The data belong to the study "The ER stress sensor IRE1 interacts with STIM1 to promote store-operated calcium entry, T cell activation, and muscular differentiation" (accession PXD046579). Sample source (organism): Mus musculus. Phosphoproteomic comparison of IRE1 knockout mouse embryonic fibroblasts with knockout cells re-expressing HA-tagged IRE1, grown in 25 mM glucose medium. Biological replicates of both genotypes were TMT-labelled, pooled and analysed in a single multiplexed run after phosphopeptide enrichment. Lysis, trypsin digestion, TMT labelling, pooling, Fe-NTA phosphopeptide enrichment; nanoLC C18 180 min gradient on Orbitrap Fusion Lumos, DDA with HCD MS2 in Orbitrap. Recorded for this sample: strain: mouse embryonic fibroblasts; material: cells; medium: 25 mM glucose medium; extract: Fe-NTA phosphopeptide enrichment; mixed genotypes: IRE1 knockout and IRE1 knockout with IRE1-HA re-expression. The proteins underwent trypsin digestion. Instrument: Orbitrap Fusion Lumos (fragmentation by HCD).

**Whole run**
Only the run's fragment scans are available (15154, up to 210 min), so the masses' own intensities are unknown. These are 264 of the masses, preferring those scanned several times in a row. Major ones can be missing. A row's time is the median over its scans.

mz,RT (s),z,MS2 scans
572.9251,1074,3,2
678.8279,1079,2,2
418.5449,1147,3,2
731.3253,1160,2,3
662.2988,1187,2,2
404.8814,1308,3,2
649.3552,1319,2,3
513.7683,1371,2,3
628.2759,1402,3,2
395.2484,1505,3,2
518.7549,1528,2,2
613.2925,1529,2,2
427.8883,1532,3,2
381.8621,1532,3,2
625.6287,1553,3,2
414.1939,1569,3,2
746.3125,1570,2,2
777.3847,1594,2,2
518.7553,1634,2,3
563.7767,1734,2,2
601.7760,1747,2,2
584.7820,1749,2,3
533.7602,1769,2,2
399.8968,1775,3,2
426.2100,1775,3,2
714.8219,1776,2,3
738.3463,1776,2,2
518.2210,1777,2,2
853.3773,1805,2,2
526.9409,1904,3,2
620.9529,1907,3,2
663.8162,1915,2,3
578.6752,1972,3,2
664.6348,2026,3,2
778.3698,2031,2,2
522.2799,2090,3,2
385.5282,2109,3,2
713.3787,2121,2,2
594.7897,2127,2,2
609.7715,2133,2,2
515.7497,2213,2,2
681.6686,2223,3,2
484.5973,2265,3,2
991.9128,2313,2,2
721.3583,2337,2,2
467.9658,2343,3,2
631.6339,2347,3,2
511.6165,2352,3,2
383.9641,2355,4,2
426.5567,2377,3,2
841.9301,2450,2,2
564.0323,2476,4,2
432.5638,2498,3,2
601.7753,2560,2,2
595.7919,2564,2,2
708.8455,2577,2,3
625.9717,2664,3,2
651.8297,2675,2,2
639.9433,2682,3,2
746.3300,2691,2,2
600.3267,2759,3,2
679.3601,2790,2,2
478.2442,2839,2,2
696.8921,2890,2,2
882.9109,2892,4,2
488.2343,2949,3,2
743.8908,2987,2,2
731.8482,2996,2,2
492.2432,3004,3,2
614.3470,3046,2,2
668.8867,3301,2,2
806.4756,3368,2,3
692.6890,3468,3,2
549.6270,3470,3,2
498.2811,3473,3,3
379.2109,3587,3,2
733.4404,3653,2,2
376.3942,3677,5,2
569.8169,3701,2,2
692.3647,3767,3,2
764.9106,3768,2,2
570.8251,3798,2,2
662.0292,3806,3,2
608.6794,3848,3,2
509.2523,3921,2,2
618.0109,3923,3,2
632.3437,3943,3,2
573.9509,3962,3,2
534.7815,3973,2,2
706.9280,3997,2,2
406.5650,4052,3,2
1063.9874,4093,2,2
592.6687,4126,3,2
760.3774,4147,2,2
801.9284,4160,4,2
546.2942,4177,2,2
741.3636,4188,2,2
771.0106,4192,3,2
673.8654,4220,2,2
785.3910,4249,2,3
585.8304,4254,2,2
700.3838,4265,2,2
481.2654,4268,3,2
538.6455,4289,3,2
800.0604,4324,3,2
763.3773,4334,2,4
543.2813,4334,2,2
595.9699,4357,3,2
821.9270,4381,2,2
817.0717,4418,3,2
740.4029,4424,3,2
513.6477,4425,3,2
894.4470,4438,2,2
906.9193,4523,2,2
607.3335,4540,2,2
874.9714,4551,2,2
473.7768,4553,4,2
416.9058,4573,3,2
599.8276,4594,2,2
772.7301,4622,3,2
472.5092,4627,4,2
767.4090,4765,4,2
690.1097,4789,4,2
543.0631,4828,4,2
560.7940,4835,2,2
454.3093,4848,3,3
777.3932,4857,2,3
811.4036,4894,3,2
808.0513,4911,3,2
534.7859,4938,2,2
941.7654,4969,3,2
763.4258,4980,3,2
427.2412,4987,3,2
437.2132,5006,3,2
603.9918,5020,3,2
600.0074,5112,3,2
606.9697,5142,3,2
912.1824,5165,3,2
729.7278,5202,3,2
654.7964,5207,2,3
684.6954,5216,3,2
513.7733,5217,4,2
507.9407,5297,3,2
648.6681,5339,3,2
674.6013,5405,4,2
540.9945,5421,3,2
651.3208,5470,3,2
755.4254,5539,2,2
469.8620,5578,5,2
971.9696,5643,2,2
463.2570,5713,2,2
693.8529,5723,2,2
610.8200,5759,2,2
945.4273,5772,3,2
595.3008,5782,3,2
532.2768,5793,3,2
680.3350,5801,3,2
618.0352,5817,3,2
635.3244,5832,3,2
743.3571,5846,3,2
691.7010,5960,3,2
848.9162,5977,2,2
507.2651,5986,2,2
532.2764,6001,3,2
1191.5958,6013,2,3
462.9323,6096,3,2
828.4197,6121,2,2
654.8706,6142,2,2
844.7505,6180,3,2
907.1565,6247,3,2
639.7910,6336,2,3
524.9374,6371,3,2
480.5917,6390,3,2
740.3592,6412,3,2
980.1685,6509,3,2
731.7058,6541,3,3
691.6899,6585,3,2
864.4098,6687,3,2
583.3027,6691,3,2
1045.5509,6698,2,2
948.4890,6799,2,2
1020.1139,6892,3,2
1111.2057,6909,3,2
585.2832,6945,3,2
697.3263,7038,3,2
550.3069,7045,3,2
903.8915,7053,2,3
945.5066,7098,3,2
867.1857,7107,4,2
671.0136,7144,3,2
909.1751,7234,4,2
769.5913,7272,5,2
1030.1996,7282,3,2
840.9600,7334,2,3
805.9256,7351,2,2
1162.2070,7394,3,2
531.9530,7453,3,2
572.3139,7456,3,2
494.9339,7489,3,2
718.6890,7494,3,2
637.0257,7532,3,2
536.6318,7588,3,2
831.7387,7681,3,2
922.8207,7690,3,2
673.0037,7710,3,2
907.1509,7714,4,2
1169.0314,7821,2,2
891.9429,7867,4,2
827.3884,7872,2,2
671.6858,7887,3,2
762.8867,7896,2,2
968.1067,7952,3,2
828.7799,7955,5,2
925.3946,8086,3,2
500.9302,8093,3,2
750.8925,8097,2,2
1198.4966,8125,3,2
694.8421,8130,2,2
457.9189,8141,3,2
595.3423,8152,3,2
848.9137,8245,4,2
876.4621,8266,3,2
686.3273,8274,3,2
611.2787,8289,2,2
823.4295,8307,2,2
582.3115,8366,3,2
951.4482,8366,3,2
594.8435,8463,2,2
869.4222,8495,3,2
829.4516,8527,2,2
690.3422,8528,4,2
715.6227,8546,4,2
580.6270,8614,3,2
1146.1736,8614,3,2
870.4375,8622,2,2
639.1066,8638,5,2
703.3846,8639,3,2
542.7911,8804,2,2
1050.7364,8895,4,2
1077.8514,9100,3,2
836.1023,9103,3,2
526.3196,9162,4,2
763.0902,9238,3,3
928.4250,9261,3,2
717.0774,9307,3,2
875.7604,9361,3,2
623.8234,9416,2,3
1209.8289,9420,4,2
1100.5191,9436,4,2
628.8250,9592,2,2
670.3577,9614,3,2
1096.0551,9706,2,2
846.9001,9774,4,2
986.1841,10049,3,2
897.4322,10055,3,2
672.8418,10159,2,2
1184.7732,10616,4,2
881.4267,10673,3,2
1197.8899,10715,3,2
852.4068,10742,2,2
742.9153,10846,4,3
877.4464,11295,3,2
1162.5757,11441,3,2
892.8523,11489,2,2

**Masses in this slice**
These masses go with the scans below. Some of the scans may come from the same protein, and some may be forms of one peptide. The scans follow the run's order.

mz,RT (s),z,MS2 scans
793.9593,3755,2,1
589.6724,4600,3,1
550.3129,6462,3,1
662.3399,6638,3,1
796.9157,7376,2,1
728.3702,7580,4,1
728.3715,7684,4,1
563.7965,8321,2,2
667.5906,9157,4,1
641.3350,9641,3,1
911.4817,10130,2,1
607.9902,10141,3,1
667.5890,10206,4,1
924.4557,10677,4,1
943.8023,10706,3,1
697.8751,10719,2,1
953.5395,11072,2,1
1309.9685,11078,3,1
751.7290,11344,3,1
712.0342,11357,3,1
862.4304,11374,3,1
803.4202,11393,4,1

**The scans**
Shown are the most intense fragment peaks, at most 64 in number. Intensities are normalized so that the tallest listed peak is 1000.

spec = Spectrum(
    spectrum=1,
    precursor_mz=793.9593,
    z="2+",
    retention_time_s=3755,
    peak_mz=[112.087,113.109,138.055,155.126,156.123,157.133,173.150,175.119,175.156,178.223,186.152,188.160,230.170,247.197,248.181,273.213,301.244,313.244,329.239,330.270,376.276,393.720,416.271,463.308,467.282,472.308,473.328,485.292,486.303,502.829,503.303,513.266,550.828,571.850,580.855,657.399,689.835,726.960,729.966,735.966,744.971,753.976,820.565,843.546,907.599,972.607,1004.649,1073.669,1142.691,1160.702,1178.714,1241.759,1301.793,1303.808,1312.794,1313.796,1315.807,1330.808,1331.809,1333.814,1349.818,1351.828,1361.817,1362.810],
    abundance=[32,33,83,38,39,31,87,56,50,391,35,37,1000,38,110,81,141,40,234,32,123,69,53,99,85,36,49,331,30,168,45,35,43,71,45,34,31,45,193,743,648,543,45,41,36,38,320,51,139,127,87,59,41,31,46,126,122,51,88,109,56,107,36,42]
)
Assigned peaks: 376.276 -> y1 | 463.308 -> y2 | 820.565 -> y3 | 907.599 -> y4 | 1004.649 -> y5 | 502.829 -> y5^2 | 329.239 -> b1 | 416.271 -> b2 | 1073.669 -> y6-H3PO4 | 1160.702 -> y7-H3PO4 | 580.855 -> y7-H3PO4^2 | 485.292 -> b3-H3PO4 | 301.244 -> a1 | 744.971 -> precursor-H3PO4^2 | 230.170 -> whole tag
Proposed peptide: [TMT6plex]-VSS[Phospho]PSK[TMT6plex]SK[TMT6plex] (99%)
From: OTU domain-containing protein 4 (Otud4, B2RRE7)

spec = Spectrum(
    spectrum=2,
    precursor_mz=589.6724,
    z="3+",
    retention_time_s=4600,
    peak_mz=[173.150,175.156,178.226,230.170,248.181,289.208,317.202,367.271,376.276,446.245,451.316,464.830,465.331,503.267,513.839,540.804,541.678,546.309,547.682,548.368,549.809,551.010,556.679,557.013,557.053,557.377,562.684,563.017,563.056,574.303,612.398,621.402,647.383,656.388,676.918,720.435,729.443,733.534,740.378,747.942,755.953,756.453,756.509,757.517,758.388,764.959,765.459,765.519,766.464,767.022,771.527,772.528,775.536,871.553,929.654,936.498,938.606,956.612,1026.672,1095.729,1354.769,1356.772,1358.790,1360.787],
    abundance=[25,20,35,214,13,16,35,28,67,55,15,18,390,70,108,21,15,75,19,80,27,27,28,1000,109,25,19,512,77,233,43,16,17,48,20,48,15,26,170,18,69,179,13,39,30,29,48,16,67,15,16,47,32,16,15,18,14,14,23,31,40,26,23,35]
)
Assigned peaks: 376.276 -> y1 | 733.534 -> y2 | 367.271 -> y2^2 | 929.654 -> y4 | 465.331 -> y4^2 | 317.202 -> b1 | 446.245 -> b2 | 503.267 -> b3 | 574.303 -> b4 | 1095.729 -> y6-H3PO4 | 548.368 -> y6-H3PO4^2 | 612.398 -> y8-H3PO4^2 | 676.918 -> y9-H3PO4^2 | 740.378 -> b6-H3PO4 | 936.498 -> b8-H3PO4 | 647.383 -> b9-H3PO4^2 | 289.208 -> a1 | 546.309 -> a4 | 557.013 -> precursor-H3PO4^3 | 230.170 -> whole tag
Proposed peptide: [TMT6plex]-SEGAPS[Phospho]PVK[TMT6plex]K[TMT6plex] (99%)
From: Protein ELYS (Ahctf1, Q8CJF7)

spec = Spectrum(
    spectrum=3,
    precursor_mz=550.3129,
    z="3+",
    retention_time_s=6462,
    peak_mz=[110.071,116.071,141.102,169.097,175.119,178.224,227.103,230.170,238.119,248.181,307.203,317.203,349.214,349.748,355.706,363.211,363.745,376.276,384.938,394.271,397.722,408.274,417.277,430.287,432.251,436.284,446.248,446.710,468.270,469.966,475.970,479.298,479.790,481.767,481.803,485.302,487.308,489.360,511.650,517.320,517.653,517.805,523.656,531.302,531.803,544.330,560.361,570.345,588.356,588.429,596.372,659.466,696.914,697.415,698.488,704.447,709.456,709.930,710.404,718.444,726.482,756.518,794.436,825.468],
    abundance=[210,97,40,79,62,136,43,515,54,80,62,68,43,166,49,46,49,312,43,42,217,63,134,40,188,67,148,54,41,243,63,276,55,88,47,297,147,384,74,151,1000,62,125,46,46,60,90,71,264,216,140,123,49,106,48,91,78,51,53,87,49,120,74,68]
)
Assigned peaks: 376.276 -> y1 | 489.360 -> y2 | 588.429 -> y3 | 659.466 -> y4 | 756.518 -> y5 | 317.203 -> b1 | 430.287 -> b2 | 487.308 -> b3 | 588.356 -> b4 | 363.211 -> b5^2 | 446.710 -> b6^2 | 481.803 -> y7-H3PO4^2 | 570.345 -> b4-H2O | 794.436 -> b6-H3PO4 | 397.722 -> b6-H3PO4^2 | 446.248 -> b7-H3PO4^2 | 481.767 -> b8-H3PO4^2 | 531.302 -> b9-H3PO4^2 | 560.361 -> a4 | 517.320 -> precursor-H3PO4^3 | 110.071 -> imm H | 230.170 -> whole tag | 517.653 -> precursor-H3PO4^3+i | 531.803 -> b9-H3PO4^2+i
Proposed peptide: [TMT6plex]-SLGTHS[Phospho]PAVLK[TMT6plex] picked at isotope +1 (90%)
From: Proliferation marker protein Ki-67 (Mki67, E9PVX6)

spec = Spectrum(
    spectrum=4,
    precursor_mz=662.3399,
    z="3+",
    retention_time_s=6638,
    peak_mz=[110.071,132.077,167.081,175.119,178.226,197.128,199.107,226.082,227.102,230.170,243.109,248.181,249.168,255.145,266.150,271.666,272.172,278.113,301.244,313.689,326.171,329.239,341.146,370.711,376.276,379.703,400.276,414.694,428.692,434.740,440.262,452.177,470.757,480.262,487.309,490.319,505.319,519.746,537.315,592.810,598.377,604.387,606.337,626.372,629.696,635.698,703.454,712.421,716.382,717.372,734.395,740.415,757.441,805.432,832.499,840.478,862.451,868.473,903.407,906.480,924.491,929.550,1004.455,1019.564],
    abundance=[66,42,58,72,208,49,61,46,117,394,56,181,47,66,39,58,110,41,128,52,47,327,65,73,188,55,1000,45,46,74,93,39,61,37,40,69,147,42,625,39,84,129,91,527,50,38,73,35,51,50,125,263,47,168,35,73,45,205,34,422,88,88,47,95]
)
Assigned peaks: 175.119 -> y1 | 272.172 -> y2 | 440.262 -> y4 | 537.315 -> y5 | 903.407 -> y8 | 1004.455 -> y9 | 329.239 -> b1 | 400.276 -> b2 | 626.372 -> b4 | 740.415 -> b5 | 868.473 -> b6 | 255.145 -> y2-NH3 | 606.337 -> y6-H3PO4 | 734.395 -> y7-H3PO4 | 805.432 -> y8-H3PO4 | 906.480 -> y9-H3PO4 | 1019.564 -> y10-H3PO4 | 301.244 -> a1 | 598.377 -> a4 | 712.421 -> a5 | 840.478 -> a6 | 199.107 -> int PE-CO | 227.102 -> int PE | 243.109 -> int NQ | 266.150 -> int PPA | 341.146 -> int PEN | 230.170 -> whole tag
Proposed peptide: [TMT6plex]-VAPENQLTAQS[Phospho]PPAPR (99%)
From: Protein ELYS (Ahctf1, Q8CJF7)

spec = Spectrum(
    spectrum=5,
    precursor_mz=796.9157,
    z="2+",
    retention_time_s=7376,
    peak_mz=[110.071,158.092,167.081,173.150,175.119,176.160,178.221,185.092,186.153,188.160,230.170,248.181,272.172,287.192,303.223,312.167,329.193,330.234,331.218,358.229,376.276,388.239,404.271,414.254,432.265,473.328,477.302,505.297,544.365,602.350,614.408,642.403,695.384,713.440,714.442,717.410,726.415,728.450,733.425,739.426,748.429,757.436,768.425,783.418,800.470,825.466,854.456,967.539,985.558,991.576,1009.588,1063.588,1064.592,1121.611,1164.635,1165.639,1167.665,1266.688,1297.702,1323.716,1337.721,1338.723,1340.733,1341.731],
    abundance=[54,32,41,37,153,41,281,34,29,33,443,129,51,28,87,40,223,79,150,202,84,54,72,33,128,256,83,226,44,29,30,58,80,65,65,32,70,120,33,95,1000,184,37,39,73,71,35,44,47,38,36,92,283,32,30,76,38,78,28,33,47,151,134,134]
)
Assigned peaks: 175.119 -> y1 | 329.193 -> y3 | 331.218 -> b1 | 432.265 -> b2 | 642.403 -> b4 | 713.440 -> b5 | 800.470 -> b6 | 158.092 -> y1-NH3 | 312.167 -> y3-NH3 | 695.384 -> y7-H3PO4 | 1063.588 -> y11-H3PO4 | 1164.635 -> y12-H3PO4 | 414.254 -> b2-H2O | 303.223 -> a1 | 404.271 -> a2 | 614.408 -> a4 | 230.170 -> whole tag
Proposed peptide: [TMT6plex]-TTPLASPSLS[Phospho]PGR (80%) or [TMT6plex]-TTPLASPS[Phospho]LSPGR (20%)
Localization is not certain.
From: Protein ELYS (Ahctf1, Q8CJF7)

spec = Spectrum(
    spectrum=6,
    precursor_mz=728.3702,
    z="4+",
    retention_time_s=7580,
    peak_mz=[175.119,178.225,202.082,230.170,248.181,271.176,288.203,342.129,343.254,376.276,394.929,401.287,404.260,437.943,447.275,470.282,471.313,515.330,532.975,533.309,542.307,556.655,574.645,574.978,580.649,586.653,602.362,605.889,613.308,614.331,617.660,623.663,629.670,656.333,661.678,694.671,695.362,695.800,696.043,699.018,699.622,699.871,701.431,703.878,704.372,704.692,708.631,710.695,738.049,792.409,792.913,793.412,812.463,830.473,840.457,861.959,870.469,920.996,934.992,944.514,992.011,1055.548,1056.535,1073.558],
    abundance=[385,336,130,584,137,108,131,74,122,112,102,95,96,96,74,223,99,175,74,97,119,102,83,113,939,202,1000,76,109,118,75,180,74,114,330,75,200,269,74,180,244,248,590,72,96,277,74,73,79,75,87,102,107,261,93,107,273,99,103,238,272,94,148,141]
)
Assigned peaks: 175.119 -> y1 | 288.203 -> y2 | 401.287 -> y3 | 515.330 -> y4 | 602.362 -> y5 | 701.431 -> y6 | 830.473 -> y7 | 944.514 -> y8 | 1073.558 -> y9 | 343.254 -> b1 | 471.313 -> b2 | 605.889 -> b6^2 | 404.260 -> b6^3 | 447.275 -> b7^3 | 613.308 -> b11^3 | 271.176 -> y2-NH3 | 812.463 -> y7-H2O | 1055.548 -> y9-H2O | 1056.535 -> y9-NH3 | 870.469 -> b11-H3PO4^2 | 934.992 -> b12-H3PO4^2 | 992.011 -> b13-H3PO4^2 | 703.878 -> precursor-H3PO4^4 | 202.082 -> int SN | 230.170 -> whole tag
Proposed peptide: [TMT6plex]-LQRPK[TMT6plex]EES[Phospho]SEDENEVSNILR (60%) or [TMT6plex]-LQRPK[TMT6plex]EESS[Phospho]EDENEVSNILR (40%)
Localization is not certain.
From: OTU domain-containing protein 4 (Otud4, B2RRE7)

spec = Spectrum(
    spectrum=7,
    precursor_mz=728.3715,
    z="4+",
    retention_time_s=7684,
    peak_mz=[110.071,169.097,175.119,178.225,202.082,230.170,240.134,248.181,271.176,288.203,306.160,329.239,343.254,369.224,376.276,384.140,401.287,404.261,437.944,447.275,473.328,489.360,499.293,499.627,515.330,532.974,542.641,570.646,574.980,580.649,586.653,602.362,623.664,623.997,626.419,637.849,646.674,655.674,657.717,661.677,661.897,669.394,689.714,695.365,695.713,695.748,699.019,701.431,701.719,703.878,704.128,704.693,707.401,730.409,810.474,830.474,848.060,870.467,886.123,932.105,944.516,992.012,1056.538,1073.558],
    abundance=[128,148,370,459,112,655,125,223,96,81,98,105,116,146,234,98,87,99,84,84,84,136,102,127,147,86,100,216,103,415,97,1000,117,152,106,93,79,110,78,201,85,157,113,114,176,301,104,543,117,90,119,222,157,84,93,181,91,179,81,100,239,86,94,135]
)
Assigned peaks: 175.119 -> y1 | 288.203 -> y2 | 401.287 -> y3 | 515.330 -> y4 | 602.362 -> y5 | 701.431 -> y6 | 830.474 -> y7 | 944.516 -> y8 | 1073.558 -> y9 | 343.254 -> b1 | 404.261 -> b6^3 | 447.275 -> b7^3 | 271.176 -> y2-NH3 | 1056.538 -> y9-NH3 | 661.897 -> b7-NH3^2 | 870.467 -> b11-H3PO4^2 | 992.012 -> b13-H3PO4^2 | 703.878 -> precursor-H3PO4^4 | 230.170 -> whole tag | 704.128 -> precursor-H3PO4^4+i
Proposed peptide: [TMT6plex]-LQRPK[TMT6plex]EES[Phospho]SEDENEVSNILR (50%) or [TMT6plex]-LQRPK[TMT6plex]EESS[Phospho]EDENEVSNILR (45%)
Localization is not certain.
From: OTU domain-containing protein 4 (Otud4, B2RRE7)

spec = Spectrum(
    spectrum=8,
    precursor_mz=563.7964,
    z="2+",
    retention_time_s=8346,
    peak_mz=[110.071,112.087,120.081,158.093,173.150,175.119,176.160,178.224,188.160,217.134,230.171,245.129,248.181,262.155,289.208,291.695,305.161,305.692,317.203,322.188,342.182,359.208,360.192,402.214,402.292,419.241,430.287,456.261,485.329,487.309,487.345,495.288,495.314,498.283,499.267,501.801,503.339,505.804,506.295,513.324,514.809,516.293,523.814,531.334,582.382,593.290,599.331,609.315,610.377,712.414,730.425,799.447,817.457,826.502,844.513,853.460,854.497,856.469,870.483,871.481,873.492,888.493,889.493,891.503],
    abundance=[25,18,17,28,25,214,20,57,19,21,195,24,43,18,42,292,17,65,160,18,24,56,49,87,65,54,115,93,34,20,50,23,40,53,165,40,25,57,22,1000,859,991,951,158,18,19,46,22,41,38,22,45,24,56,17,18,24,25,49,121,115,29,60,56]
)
Assigned peaks: 175.119 -> y1 | 322.188 -> y2 | 419.241 -> y3 | 516.293 -> y4 | 317.203 -> b1 | 430.287 -> b2 | 158.093 -> y1-NH3 | 305.161 -> y2-NH3 | 402.214 -> y3-NH3 | 498.283 -> y4-H2O | 499.267 -> y4-NH3 | 599.331 -> y5-H3PO4 | 712.414 -> y6-H3PO4 | 513.324 -> b3-H3PO4 | 593.290 -> b3-H2O | 610.377 -> b4-H3PO4 | 854.497 -> b6-H3PO4 | 289.208 -> a1 | 402.292 -> a2 | 514.809 -> precursor-H3PO4^2 | 217.134 -> int PF-CO | 245.129 -> int PF | 342.182 -> int PPF | 112.087 -> imm R-NH3 | 120.081 -> imm F | 230.171 -> whole tag
Proposed peptide: [TMT6plex]-SLT[Phospho]PPFR (99%)
From: Protein ELYS (Ahctf1, Q8CJF7)

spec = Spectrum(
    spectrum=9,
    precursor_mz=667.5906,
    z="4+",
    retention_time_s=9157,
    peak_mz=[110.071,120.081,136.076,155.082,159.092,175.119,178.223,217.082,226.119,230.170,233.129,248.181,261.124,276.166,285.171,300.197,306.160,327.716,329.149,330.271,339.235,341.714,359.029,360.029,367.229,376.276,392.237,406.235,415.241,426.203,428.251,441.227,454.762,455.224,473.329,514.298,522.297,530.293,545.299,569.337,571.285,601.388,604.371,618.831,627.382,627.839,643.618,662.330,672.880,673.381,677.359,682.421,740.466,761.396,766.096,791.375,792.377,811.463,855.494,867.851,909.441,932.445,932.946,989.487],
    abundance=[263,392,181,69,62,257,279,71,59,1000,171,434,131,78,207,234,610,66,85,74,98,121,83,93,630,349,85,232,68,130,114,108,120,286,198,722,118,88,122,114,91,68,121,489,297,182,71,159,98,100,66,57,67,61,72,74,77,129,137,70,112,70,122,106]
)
Assigned peaks: 175.119 -> y1 | 306.160 -> y2 | 662.330 -> y5 | 791.375 -> y6 | 367.229 -> b1 | 514.298 -> b2 | 627.382 -> b3 | 740.466 -> b4 | 855.494 -> b5 | 428.251 -> b5^2 | 339.235 -> a1 | 110.071 -> imm H | 120.081 -> imm F | 230.170 -> whole tag
Proposed peptide: [TMT6plex]-HFILDEC[Carbamidomethyl]DK[TMT6plex]M[Oxidation]LEQLDMR (99%)
From: Spliceosome RNA helicase Ddx39b (Ddx39b, Q9Z1N5)

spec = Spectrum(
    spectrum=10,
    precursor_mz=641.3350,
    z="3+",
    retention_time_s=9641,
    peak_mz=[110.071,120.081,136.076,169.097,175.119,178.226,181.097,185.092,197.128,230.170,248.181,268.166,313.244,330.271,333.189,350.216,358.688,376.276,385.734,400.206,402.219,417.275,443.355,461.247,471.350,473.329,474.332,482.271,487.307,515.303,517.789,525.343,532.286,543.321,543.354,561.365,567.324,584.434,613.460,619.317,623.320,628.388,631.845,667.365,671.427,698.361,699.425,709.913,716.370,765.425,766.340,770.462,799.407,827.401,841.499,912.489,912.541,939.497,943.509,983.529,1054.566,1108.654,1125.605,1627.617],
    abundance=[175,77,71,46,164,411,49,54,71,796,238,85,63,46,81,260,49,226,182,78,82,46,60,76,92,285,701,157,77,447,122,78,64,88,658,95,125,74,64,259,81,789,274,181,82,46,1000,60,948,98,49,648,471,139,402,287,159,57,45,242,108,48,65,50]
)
Assigned peaks: 175.119 -> y1 | 333.189 -> y3 | 461.247 -> y4 | 532.286 -> y5 | 619.317 -> y6 | 716.370 -> y7 | 358.688 -> y7^2 | 402.219 -> b2 | 515.303 -> b3 | 628.388 -> b4 | 699.425 -> b5 | 770.462 -> b6 | 841.499 -> b7 | 912.541 -> b8 | 698.361 -> y7-H2O | 799.407 -> y8-H3PO4 | 400.206 -> y8-H3PO4^2 | 912.489 -> y9-H3PO4 | 983.529 -> y10-H3PO4 | 1054.566 -> y11-H3PO4 | 1125.605 -> y12-H3PO4 | 1108.654 -> b10-H3PO4 | 487.307 -> a3 | 671.427 -> a5 | 185.092 -> int PS | 230.170 -> whole tag
Proposed peptide: [TMT6plex]-DGLLAAAALT[Phospho]PSAQGTR (99%)
From: Protein ELYS (Ahctf1, Q8CJF7)

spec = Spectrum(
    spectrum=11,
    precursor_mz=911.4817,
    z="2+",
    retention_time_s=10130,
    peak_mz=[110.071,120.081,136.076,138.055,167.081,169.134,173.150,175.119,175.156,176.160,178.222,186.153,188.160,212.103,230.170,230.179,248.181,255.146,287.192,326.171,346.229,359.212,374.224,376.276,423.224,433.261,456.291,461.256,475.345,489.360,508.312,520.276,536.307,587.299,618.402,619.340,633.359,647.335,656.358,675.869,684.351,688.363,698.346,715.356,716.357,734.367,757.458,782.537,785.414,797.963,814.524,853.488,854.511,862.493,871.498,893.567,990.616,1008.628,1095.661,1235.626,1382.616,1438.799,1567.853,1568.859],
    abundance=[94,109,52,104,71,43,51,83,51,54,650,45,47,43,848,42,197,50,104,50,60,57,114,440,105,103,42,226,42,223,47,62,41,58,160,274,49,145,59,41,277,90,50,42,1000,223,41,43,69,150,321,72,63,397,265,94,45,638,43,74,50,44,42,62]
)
Assigned peaks: 376.276 -> y1 | 489.360 -> y2 | 618.402 -> y3 | 814.524 -> y5 | 456.291 -> y6^2 | 1008.628 -> y7 | 287.192 -> b1 | 374.224 -> b2 | 461.256 -> b3 | 647.335 -> b4 | 893.567 -> y6-H2O | 990.616 -> y7-H2O | 716.357 -> b5-H3PO4 | 1235.626 -> b10-H3PO4 | 346.229 -> a2 | 433.261 -> a3 | 619.340 -> a4 | 862.493 -> precursor-H3PO4^2 | 326.171 -> int PVE | 423.224 -> int PPVE | 520.276 -> int PPPVE | 536.307 -> int PPVEI | 633.359 -> int PPPVEI | 230.170 -> whole tag
Proposed peptide: [TMT6plex]-GSSWS[Phospho]PPPVEIK[TMT6plex] (99%)
From: Protein ELYS (Ahctf1, Q8CJF7)

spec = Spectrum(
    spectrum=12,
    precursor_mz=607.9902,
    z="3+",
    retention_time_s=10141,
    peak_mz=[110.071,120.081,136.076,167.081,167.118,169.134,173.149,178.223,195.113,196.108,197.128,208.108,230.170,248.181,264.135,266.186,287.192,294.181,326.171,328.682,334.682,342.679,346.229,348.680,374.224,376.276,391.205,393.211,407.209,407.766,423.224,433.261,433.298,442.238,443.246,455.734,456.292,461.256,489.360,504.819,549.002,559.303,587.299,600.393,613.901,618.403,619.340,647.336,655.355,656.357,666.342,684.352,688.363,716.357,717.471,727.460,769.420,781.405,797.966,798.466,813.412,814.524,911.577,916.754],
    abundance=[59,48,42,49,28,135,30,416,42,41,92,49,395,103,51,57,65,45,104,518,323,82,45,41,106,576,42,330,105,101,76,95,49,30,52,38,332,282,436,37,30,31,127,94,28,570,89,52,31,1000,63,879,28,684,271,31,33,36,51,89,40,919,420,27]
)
The same neutral mass as scan 11, in a different charge state and at about the same time. Shared peaks include that scan's b2, b3, b4, y1, y2, y3, y5 and y6^2.
Assigned peaks: 376.276 -> y1 | 489.360 -> y2 | 618.403 -> y3 | 717.471 -> y4 | 814.524 -> y5 | 407.766 -> y5^2 | 911.577 -> y6 | 456.292 -> y6^2 | 504.819 -> y7^2 | 287.192 -> b1 | 374.224 -> b2 | 461.256 -> b3 | 647.336 -> b4 | 600.393 -> y3-H2O | 443.246 -> b3-H2O | 716.357 -> b5-H3PO4 | 813.412 -> b6-H3PO4 | 346.229 -> a2 | 433.261 -> a3 | 619.340 -> a4 | 167.118 -> int PP-CO | 169.134 -> int PV-CO | 195.113 -> int PP | 197.128 -> int PV | 294.181 -> int PPV | 326.171 -> int PVE | 423.224 -> int PPVE | 230.170 -> whole tag
Proposed peptide: [TMT6plex]-GSSWS[Phospho]PPPVEIK[TMT6plex] (99%)
From: Protein ELYS (Ahctf1, Q8CJF7)

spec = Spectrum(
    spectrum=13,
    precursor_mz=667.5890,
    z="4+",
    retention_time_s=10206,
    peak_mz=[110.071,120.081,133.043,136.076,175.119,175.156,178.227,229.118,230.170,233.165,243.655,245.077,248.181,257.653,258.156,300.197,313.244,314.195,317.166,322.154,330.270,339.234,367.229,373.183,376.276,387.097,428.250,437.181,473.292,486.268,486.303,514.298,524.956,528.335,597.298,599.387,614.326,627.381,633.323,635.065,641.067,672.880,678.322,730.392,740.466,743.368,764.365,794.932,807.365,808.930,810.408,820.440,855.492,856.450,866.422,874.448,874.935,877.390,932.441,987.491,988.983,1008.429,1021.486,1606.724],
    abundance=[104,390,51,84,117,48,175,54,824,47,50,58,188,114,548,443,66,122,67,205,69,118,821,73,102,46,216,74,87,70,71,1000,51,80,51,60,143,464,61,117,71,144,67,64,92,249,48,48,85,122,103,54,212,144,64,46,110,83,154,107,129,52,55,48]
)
Same precursor as scan 9, but 17 min later. A modification may sit on another residue here, which would move the fragments between the two sites. Shared peaks include that scan's b1, b2, b3, b4, b5, b5^2 and y1.
Assigned peaks: 175.119 -> y1 | 322.154 -> y2 | 437.181 -> y3 | 678.322 -> y5 | 807.365 -> y6 | 367.229 -> b1 | 514.298 -> b2 | 257.653 -> b2^2 | 627.381 -> b3 | 314.195 -> b3^2 | 740.466 -> b4 | 855.492 -> b5 | 428.250 -> b5^2 | 808.930 -> b9^2 | 874.448 -> b10^2 | 258.156 -> y2-CH4SO | 373.183 -> y3-CH4SO | 486.268 -> y4-CH4SO | 614.326 -> y5-CH4SO | 743.368 -> y6-CH4SO | 856.450 -> y7-CH4SO | 987.491 -> y8-CH4SO | 339.234 -> a1 | 486.303 -> a2 | 599.387 -> a3 | 229.118 -> int LD | 245.077 -> int DE | 473.292 -> int DK[TMT6plex] | 633.323 -> int C[Carbamidomethyl]DK[TMT6plex] | 764.365 -> int C[Carbamidomethyl]DK[TMT6plex]M | 110.071 -> imm H | 120.081 -> imm F | 133.043 -> imm C(cam) | 230.170 -> whole tag
Proposed peptide: [TMT6plex]-HFILDEC[Carbamidomethyl]DK[TMT6plex]MLEQLDM[Oxidation]R (99%)
From: Spliceosome RNA helicase Ddx39b (Ddx39b, Q9Z1N5)

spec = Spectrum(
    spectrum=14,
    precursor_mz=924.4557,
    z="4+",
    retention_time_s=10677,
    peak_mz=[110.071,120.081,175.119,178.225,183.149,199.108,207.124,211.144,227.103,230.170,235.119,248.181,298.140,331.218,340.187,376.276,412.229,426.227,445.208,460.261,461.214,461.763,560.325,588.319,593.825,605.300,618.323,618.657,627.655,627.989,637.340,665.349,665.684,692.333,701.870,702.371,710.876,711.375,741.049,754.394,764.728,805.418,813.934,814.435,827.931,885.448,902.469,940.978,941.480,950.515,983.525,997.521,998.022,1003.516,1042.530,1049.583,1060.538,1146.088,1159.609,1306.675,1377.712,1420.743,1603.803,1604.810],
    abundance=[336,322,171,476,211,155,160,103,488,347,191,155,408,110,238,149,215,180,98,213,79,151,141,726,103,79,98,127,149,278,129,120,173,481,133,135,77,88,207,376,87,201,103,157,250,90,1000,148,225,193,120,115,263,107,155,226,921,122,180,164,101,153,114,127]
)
Assigned peaks: 175.119 -> y1 | 605.300 -> y5 | 692.333 -> y6 | 805.418 -> y7 | 902.469 -> y8 | 1003.516 -> y9 | 1060.538 -> y10 | 1159.609 -> y11 | 1306.675 -> y12 | 1377.712 -> y13 | 1603.803 -> y15 | 331.218 -> b1 | 460.261 -> b2 | 588.319 -> b3 | 885.448 -> y8-NH3 | 1042.530 -> y10-H2O | 754.394 -> b5-H3PO4 | 950.515 -> b7-H3PO4 | 1049.583 -> b8-H3PO4 | 593.825 -> b9-H3PO4^2 | 637.340 -> b10-H3PO4^2 | 1420.743 -> b11-H3PO4 | 710.876 -> b11-H3PO4^2 | 827.931 -> b13-H3PO4^2 | 940.978 -> b15-H3PO4^2 | 997.521 -> b16-H3PO4^2 | 1146.088 -> b19-H3PO4^2 | 560.325 -> a3 | 183.149 -> int LP-CO | 199.108 -> int TP | 207.124 -> int PH-CO | 211.144 -> int LP | 227.103 -> int PE | 235.119 -> int PH | 298.140 -> int PEA | 340.187 -> int PEL | 445.208 -> int PEAF | 461.214 -> int PHPE | 110.071 -> imm H | 120.081 -> imm F | 230.170 -> whole tag | 711.375 -> b11-H3PO4^2+i | 941.480 -> b15-H3PO4^2+i | 998.022 -> b16-H3PO4^2+i | 1604.810 -> y15+i
Proposed peptide: [TMT6plex]-TEQPS[Phospho]PVVHSFPHPELPEAFVGTPISNTSQR (99%)
From: Protein ELYS (Ahctf1, Q8CJF7)

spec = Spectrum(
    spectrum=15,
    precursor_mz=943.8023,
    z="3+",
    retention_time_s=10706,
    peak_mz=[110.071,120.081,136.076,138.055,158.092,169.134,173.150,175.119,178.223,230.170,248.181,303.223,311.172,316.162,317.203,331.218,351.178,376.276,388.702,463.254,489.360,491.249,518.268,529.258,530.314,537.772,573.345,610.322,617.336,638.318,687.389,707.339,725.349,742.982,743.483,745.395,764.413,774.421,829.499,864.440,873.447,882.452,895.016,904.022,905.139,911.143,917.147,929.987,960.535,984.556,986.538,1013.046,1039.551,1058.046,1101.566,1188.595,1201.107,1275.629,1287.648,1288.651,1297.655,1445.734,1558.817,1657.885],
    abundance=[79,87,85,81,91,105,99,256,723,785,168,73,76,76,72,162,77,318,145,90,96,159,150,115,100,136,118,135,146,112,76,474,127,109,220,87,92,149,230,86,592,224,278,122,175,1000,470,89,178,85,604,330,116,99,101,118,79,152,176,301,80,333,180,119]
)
Assigned peaks: 175.119 -> y1 | 518.268 -> y6 | 617.336 -> y7 | 745.395 -> y8 | 873.447 -> y9 | 986.538 -> y10 | 1101.566 -> y11 | 1188.595 -> y12 | 1275.629 -> y13 | 1445.734 -> y15 | 1558.817 -> y16 | 1657.885 -> y17 | 1013.046 -> y20^2 | 331.218 -> b1 | 491.249 -> b2 | 638.318 -> b3 | 158.092 -> y1-NH3 | 316.162 -> y3-NH3 | 1201.107 -> y23-H3PO4^2 | 707.339 -> b4-H3PO4 | 537.772 -> b7-H3PO4^2 | 929.987 -> b15-H3PO4^2 | 1058.046 -> b17-H3PO4^2 | 303.223 -> a1 | 463.254 -> a2 | 610.322 -> a3 | 911.143 -> precursor-H3PO4^3 | 120.081 -> imm F | 230.170 -> whole tag
Proposed peptide: [TMT6plex]-TC[Carbamidomethyl]FS[Phospho]PNRVIGLSSDLQQVGGASAR (99%)
From: Eukaryotic translation initiation factor 3 subunit F (Eif3f, Q9DCH4)

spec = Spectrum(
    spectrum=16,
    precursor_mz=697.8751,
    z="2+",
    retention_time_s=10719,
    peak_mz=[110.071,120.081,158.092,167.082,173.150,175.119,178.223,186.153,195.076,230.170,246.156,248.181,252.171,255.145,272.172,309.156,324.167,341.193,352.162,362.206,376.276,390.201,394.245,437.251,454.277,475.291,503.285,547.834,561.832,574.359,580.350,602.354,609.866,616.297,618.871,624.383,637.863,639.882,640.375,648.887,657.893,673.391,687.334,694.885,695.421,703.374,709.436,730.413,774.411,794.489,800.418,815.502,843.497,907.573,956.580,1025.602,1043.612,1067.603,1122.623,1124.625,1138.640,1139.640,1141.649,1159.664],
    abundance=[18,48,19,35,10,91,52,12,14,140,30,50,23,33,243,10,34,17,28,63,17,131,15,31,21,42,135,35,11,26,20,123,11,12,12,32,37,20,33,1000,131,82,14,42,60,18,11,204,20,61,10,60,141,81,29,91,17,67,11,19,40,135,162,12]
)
Assigned peaks: 175.119 -> y1 | 272.172 -> y2 | 390.201 -> b1 | 503.285 -> b2 | 602.354 -> b3 | 673.391 -> b4 | 730.413 -> b5 | 843.497 -> b6 | 956.580 -> b7 | 158.092 -> y1-NH3 | 255.145 -> y2-NH3 | 341.193 -> y3-H3PO4 | 454.277 -> y4-H3PO4 | 324.167 -> y5-H2O^2 | 624.383 -> y6-H3PO4 | 695.421 -> y7-H3PO4 | 794.489 -> y8-H3PO4 | 907.573 -> y9-H3PO4 | 1025.602 -> b8-H3PO4 | 362.206 -> a1 | 475.291 -> a2 | 574.359 -> a3 | 815.502 -> a6 | 648.887 -> precursor-H3PO4^2 | 230.170 -> whole tag
Proposed peptide: [TMT6plex]-C[Carbamidomethyl]LVAGLLS[Phospho]PR (99%)
From: Protein ELYS (Ahctf1, Q8CJF7)

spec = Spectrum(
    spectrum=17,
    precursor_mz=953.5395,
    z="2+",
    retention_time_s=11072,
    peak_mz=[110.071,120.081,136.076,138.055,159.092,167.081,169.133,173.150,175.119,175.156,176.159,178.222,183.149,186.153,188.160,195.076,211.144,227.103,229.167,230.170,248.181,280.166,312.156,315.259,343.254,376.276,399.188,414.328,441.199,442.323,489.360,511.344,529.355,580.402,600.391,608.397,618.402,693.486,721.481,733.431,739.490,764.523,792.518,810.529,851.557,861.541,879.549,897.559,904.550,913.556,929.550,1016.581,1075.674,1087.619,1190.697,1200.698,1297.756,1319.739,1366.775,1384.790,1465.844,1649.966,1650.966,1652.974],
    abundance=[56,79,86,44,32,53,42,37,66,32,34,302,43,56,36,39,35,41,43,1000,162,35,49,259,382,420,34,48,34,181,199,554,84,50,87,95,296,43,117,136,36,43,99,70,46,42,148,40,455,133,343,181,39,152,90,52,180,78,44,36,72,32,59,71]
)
Assigned peaks: 376.276 -> y1 | 489.360 -> y2 | 618.402 -> y3 | 733.431 -> y4 | 929.550 -> y6 | 1016.581 -> y7 | 1087.619 -> y8 | 1200.698 -> y9 | 1297.756 -> y10 | 343.254 -> b1 | 442.323 -> b2 | 600.391 -> y3-H2O | 1366.775 -> y11-H3PO4 | 1465.844 -> y12-H3PO4 | 511.344 -> b3-H3PO4 | 608.397 -> b4-H3PO4 | 721.481 -> b5-H3PO4 | 792.518 -> b6-H3PO4 | 879.549 -> b7-H3PO4 | 1075.674 -> b9-H3PO4 | 1190.697 -> b10-H3PO4 | 1319.739 -> b11-H3PO4 | 315.259 -> a1 | 414.328 -> a2 | 904.550 -> precursor-H3PO4^2 | 183.149 -> int PL-CO | 211.144 -> int PL | 312.156 -> int PVD | 399.188 -> int SPVD | 441.199 -> int PVDE | 230.170 -> whole tag
Proposed peptide: [TMT6plex]-LVS[Phospho]PLASPVDEIK[TMT6plex] (99%)
From: Protein ELYS (Ahctf1, Q8CJF7)

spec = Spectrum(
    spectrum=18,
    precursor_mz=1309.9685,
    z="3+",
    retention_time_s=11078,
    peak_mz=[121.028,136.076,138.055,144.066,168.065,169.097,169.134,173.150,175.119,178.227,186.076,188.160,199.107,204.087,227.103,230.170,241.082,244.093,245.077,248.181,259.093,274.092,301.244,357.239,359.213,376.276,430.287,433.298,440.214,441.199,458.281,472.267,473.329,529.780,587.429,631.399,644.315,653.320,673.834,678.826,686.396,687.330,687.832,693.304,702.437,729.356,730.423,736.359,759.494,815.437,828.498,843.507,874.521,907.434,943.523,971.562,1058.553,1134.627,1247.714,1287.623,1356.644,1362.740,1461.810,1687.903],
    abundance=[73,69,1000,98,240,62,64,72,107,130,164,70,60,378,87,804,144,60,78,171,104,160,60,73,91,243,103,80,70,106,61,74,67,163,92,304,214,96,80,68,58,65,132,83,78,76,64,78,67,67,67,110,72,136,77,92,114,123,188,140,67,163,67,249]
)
Assigned peaks: 175.119 -> y1 | 730.423 -> y6 | 843.507 -> y7 | 971.562 -> y8 | 1134.627 -> y9 | 1247.714 -> y10 | 1362.740 -> y11 | 1461.810 -> y12 | 1687.903 -> y14 | 587.429 -> b1 | 693.304 -> b9^2 | 357.239 -> b3-H3PO4^2 | 828.498 -> b4-H3PO4 | 943.523 -> b5-H3PO4 | 472.267 -> b5-H3PO4^2 | 1058.553 -> b6-H3PO4 | 529.780 -> b6-H3PO4^2 | 1287.623 -> b9-H3PO4 | 644.315 -> b9-H3PO4^2 | 687.832 -> b10-H3PO4^2 | 736.359 -> b11-H3PO4^2 | 907.434 -> b14-H3PO4^2 | 440.214 -> int PVQD | 441.199 -> int PEVD | 136.076 -> imm Y | 230.170 -> whole tag
Proposed peptide: [TMT6plex]-K[TMT6plex]GS[Phospho]DDDGGDSPVQDIDTPEVDLYQLQVNTLR (99%)
From: Histone deacetylase complex subunit SAP30 (Sap30, O88574)

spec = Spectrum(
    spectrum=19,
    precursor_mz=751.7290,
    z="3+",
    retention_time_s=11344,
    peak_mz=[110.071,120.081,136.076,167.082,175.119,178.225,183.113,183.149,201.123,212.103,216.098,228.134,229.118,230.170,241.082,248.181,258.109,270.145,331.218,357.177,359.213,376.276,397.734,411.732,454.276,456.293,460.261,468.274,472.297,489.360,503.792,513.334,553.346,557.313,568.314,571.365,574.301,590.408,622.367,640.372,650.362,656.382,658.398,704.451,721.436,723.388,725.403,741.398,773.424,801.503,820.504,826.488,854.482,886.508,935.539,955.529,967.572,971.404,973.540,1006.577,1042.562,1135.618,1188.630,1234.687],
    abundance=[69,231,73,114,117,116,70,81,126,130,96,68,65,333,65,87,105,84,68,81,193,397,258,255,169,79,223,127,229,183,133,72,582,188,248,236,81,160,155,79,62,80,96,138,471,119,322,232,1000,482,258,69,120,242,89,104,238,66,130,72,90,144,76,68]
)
Assigned peaks: 175.119 -> y1 | 456.293 -> y4 | 553.346 -> y5 | 359.213 -> b1 | 472.297 -> b2 | 571.365 -> b3 | 658.398 -> b4 | 773.424 -> b5 | 886.508 -> b6 | 973.540 -> b7 | 1188.630 -> b9 | 622.367 -> y6-H3PO4 | 721.436 -> y7-H3PO4 | 820.504 -> y8-H3PO4 | 967.572 -> y9-H3PO4 | 955.529 -> b7-H2O | 1042.562 -> b8-H2O | 331.218 -> a1 | 183.113 -> int LS-H2O | 201.123 -> int LS | 216.098 -> int SQ | 229.118 -> int DL | 120.081 -> imm F | 230.170 -> whole tag
Proposed peptide: [TMT6plex]-ELVSDLSSQFVVS[Phospho]PPALR (98%)
From: Protein ELYS (Ahctf1, Q8CJF7)

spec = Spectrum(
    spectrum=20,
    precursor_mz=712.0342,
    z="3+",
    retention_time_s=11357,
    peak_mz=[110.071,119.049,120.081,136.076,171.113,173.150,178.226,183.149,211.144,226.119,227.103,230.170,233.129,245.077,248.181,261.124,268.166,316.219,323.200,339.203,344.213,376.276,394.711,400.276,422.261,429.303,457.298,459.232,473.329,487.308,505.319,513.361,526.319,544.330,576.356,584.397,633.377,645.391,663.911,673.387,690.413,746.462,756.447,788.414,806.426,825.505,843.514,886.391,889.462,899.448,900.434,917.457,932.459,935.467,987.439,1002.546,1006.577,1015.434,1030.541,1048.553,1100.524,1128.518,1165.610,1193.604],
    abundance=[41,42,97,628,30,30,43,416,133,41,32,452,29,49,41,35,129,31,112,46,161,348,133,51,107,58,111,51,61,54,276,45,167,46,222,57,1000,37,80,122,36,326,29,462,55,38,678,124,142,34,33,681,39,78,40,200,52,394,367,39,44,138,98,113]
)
Assigned peaks: 376.276 -> y1 | 505.319 -> y2 | 576.356 -> y3 | 633.377 -> y4 | 746.462 -> y5 | 843.514 -> y6 | 422.261 -> y6^2 | 1006.577 -> y7 | 344.213 -> b1 | 457.298 -> b2 | 886.391 -> b5 | 1015.434 -> b6 | 1128.518 -> b7 | 487.308 -> y2-H2O | 825.505 -> y6-H2O | 526.319 -> b3-H3PO4 | 673.387 -> b4-H3PO4 | 788.414 -> b5-H3PO4 | 917.457 -> b6-H3PO4 | 1030.541 -> b7-H3PO4 | 1193.604 -> b8-H3PO4 | 316.219 -> a1 | 429.303 -> a2 | 987.439 -> a6 | 1100.524 -> a7 | 171.113 -> int LG | 183.149 -> int PL-CO | 211.144 -> int PL | 233.129 -> int YP-CO | 245.077 -> int DE | 261.124 -> int YP | 268.166 -> int PLG | 339.203 -> int PLGA | 120.081 -> imm F | 136.076 -> imm Y | 230.170 -> whole tag
Proposed peptide: [TMT6plex]-NLS[Phospho]FDELYPLGAEK[TMT6plex] (99%)
From: Protein ELYS (Ahctf1, Q8CJF7)

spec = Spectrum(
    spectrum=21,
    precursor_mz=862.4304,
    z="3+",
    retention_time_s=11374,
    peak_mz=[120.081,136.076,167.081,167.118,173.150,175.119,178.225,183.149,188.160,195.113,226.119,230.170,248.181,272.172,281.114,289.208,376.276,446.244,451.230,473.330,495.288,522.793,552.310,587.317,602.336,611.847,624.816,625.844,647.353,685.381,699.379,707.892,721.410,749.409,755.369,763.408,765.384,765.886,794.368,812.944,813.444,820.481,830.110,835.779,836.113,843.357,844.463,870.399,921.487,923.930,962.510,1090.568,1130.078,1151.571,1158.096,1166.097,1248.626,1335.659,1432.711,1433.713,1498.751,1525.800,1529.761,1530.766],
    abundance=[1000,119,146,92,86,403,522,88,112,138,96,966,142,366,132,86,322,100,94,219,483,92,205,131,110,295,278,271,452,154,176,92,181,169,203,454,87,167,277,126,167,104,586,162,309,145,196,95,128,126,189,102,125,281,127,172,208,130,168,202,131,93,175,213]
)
Assigned peaks: 175.119 -> y1 | 451.230 -> y3 | 226.119 -> y3^2 | 647.353 -> y5 | 446.244 -> b2 | 495.288 -> b5^2 | 552.310 -> b6^2 | 625.844 -> b7^2 | 699.379 -> b8^2 | 1525.800 -> b9 | 763.408 -> b9^2 | 812.944 -> b10^2 | 962.510 -> y8-H3PO4 | 1090.568 -> y9-H3PO4 | 1498.751 -> y12-H3PO4 | 289.208 -> a1 | 120.081 -> imm F | 230.170 -> whole tag | 813.444 -> b10^2+i
Proposed peptide: [TMT6plex]-SEAK[TMT6plex]DNFFQVFS[Phospho]PVFER (99%)
From: DnaJ homolog subfamily C member 2 (Dnajc2, P54103)

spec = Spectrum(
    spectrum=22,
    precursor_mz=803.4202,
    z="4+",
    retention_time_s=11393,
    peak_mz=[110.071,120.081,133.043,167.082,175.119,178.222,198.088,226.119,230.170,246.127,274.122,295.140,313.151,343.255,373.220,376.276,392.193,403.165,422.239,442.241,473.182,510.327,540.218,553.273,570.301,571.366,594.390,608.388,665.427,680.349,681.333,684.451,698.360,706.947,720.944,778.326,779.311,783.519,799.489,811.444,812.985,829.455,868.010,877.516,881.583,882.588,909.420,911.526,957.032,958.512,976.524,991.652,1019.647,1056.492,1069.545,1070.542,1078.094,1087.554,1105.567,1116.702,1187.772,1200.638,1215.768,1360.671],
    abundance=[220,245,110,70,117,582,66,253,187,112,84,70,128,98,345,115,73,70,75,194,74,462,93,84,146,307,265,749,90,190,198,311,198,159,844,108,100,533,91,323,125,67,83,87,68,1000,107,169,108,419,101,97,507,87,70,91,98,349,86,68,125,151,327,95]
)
Assigned peaks: 175.119 -> y1 | 373.220 -> y3 | 540.218 -> y4 | 909.420 -> y7 | 1056.492 -> y8 | 343.255 -> b1 | 571.366 -> b3 | 684.451 -> b4 | 783.519 -> b5 | 882.588 -> b6 | 1019.647 -> b7 | 510.327 -> b7^2 | 1116.702 -> b8 | 1215.768 -> b9 | 608.388 -> b9^2 | 720.944 -> b11^2 | 812.985 -> b13^2 | 957.032 -> b15^2 | 1078.094 -> b17^2 | 442.241 -> y4-H3PO4 | 570.301 -> y5-H3PO4 | 698.360 -> y6-H3PO4 | 778.326 -> y6-H2O | 779.311 -> y6-NH3 | 811.444 -> y7-H3PO4 | 958.512 -> y8-H3PO4 | 1087.554 -> y9-H3PO4 | 1200.638 -> y10-H3PO4 | 1360.671 -> y11-H3PO4 | 868.010 -> b14-H2O^2 | 991.652 -> a7 | 1187.772 -> a9 | 226.119 -> int PQ | 246.127 -> int C[Carbamidomethyl]L-CO | 274.122 -> int C[Carbamidomethyl]L | 295.140 -> int QPS-H2O | 313.151 -> int QPS | 403.165 -> int C[Carbamidomethyl]LE | 422.239 -> int PVPQ | 473.182 -> int PSQC[Carbamidomethyl] | 110.071 -> imm H | 120.081 -> imm F | 133.043 -> imm C(cam) | 230.170 -> whole tag
Proposed peptide: [TMT6plex]-LLDLVVHPVPQPSQC[Carbamidomethyl]LEFIQQS[Phospho]PTR (98%)
From: Protein ELYS (Ahctf1, Q8CJF7)

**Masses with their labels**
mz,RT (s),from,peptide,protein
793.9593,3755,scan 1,[TMT6plex]-VSS[Phospho]PSK[TMT6plex]SK[TMT6plex],Otud4
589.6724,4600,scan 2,[TMT6plex]-SEGAPS[Phospho]PVK[TMT6plex]K[TMT6plex],Ahctf1
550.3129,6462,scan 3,[TMT6plex]-SLGTHS[Phospho]PAVLK[TMT6plex] picked at isotope +1,Mki67
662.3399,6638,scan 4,[TMT6plex]-VAPENQLTAQS[Phospho]PPAPR,Ahctf1
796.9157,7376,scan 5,[TMT6plex]-TTPLASPSLS[Phospho]PGR (site uncertain),Ahctf1
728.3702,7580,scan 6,[TMT6plex]-LQRPK[TMT6plex]EES[Phospho]SEDENEVSNILR (site uncertain),Otud4
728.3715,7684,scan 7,[TMT6plex]-LQRPK[TMT6plex]EES[Phospho]SEDENEVSNILR (site uncertain),Otud4
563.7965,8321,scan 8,[TMT6plex]-SLT[Phospho]PPFR,Ahctf1
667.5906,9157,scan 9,[TMT6plex]-HFILDEC[Carbamidomethyl]DK[TMT6plex]M[Oxidation]LEQLDMR,Ddx39b
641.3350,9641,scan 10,[TMT6plex]-DGLLAAAALT[Phospho]PSAQGTR,Ahctf1
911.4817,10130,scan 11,[TMT6plex]-GSSWS[Phospho]PPPVEIK[TMT6plex],Ahctf1
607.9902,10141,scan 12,[TMT6plex]-GSSWS[Phospho]PPPVEIK[TMT6plex],Ahctf1
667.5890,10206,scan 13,[TMT6plex]-HFILDEC[Carbamidomethyl]DK[TMT6plex]MLEQLDM[Oxidation]R,Ddx39b
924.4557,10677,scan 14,[TMT6plex]-TEQPS[Phospho]PVVHSFPHPELPEAFVGTPISNTSQR,Ahctf1
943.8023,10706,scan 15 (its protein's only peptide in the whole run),[TMT6plex]-TC[Carbamidomethyl]FS[Phospho]PNRVIGLSSDLQQVGGASAR,Eif3f (rests on one peptide)
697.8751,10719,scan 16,[TMT6plex]-C[Carbamidomethyl]LVAGLLS[Phospho]PR,Ahctf1
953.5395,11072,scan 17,[TMT6plex]-LVS[Phospho]PLASPVDEIK[TMT6plex],Ahctf1
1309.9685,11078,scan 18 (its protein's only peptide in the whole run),[TMT6plex]-K[TMT6plex]GS[Phospho]DDDGGDSPVQDIDTPEVDLYQLQVNTLR,Sap30 (rests on one peptide)
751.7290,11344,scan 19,[TMT6plex]-ELVSDLSSQFVVS[Phospho]PPALR,Ahctf1
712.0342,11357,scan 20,[TMT6plex]-NLS[Phospho]FDELYPLGAEK[TMT6plex],Ahctf1
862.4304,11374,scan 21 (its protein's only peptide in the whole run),[TMT6plex]-SEAK[TMT6plex]DNFFQVFS[Phospho]PVFER,Dnajc2 (rests on one peptide)
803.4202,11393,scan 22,[TMT6plex]-LLDLVVHPVPQPSQC[Carbamidomethyl]LEFIQQS[Phospho]PTR,Ahctf1

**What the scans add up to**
- Scans 1, 6 and 7: 2 peptides of OTU domain-containing protein 4 (Otud4, B2RRE7). These scans cover residues 542-549 and 1009-1028 of its 1107 residues.
- Scans 2, 4, 5, 8, 10, 11, 12, 14, 16, 17, 19, 20 and 22: 12 peptides of Protein ELYS (Ahctf1, Q8CJF7). These scans cover residues 521-530, 1083-1113, 1117-1141, 1209-1228, 1376-1385, 1539-1552, 1782-1797, 2058-2074, 2120-2137 and 2184-2208 of its 2243 residues.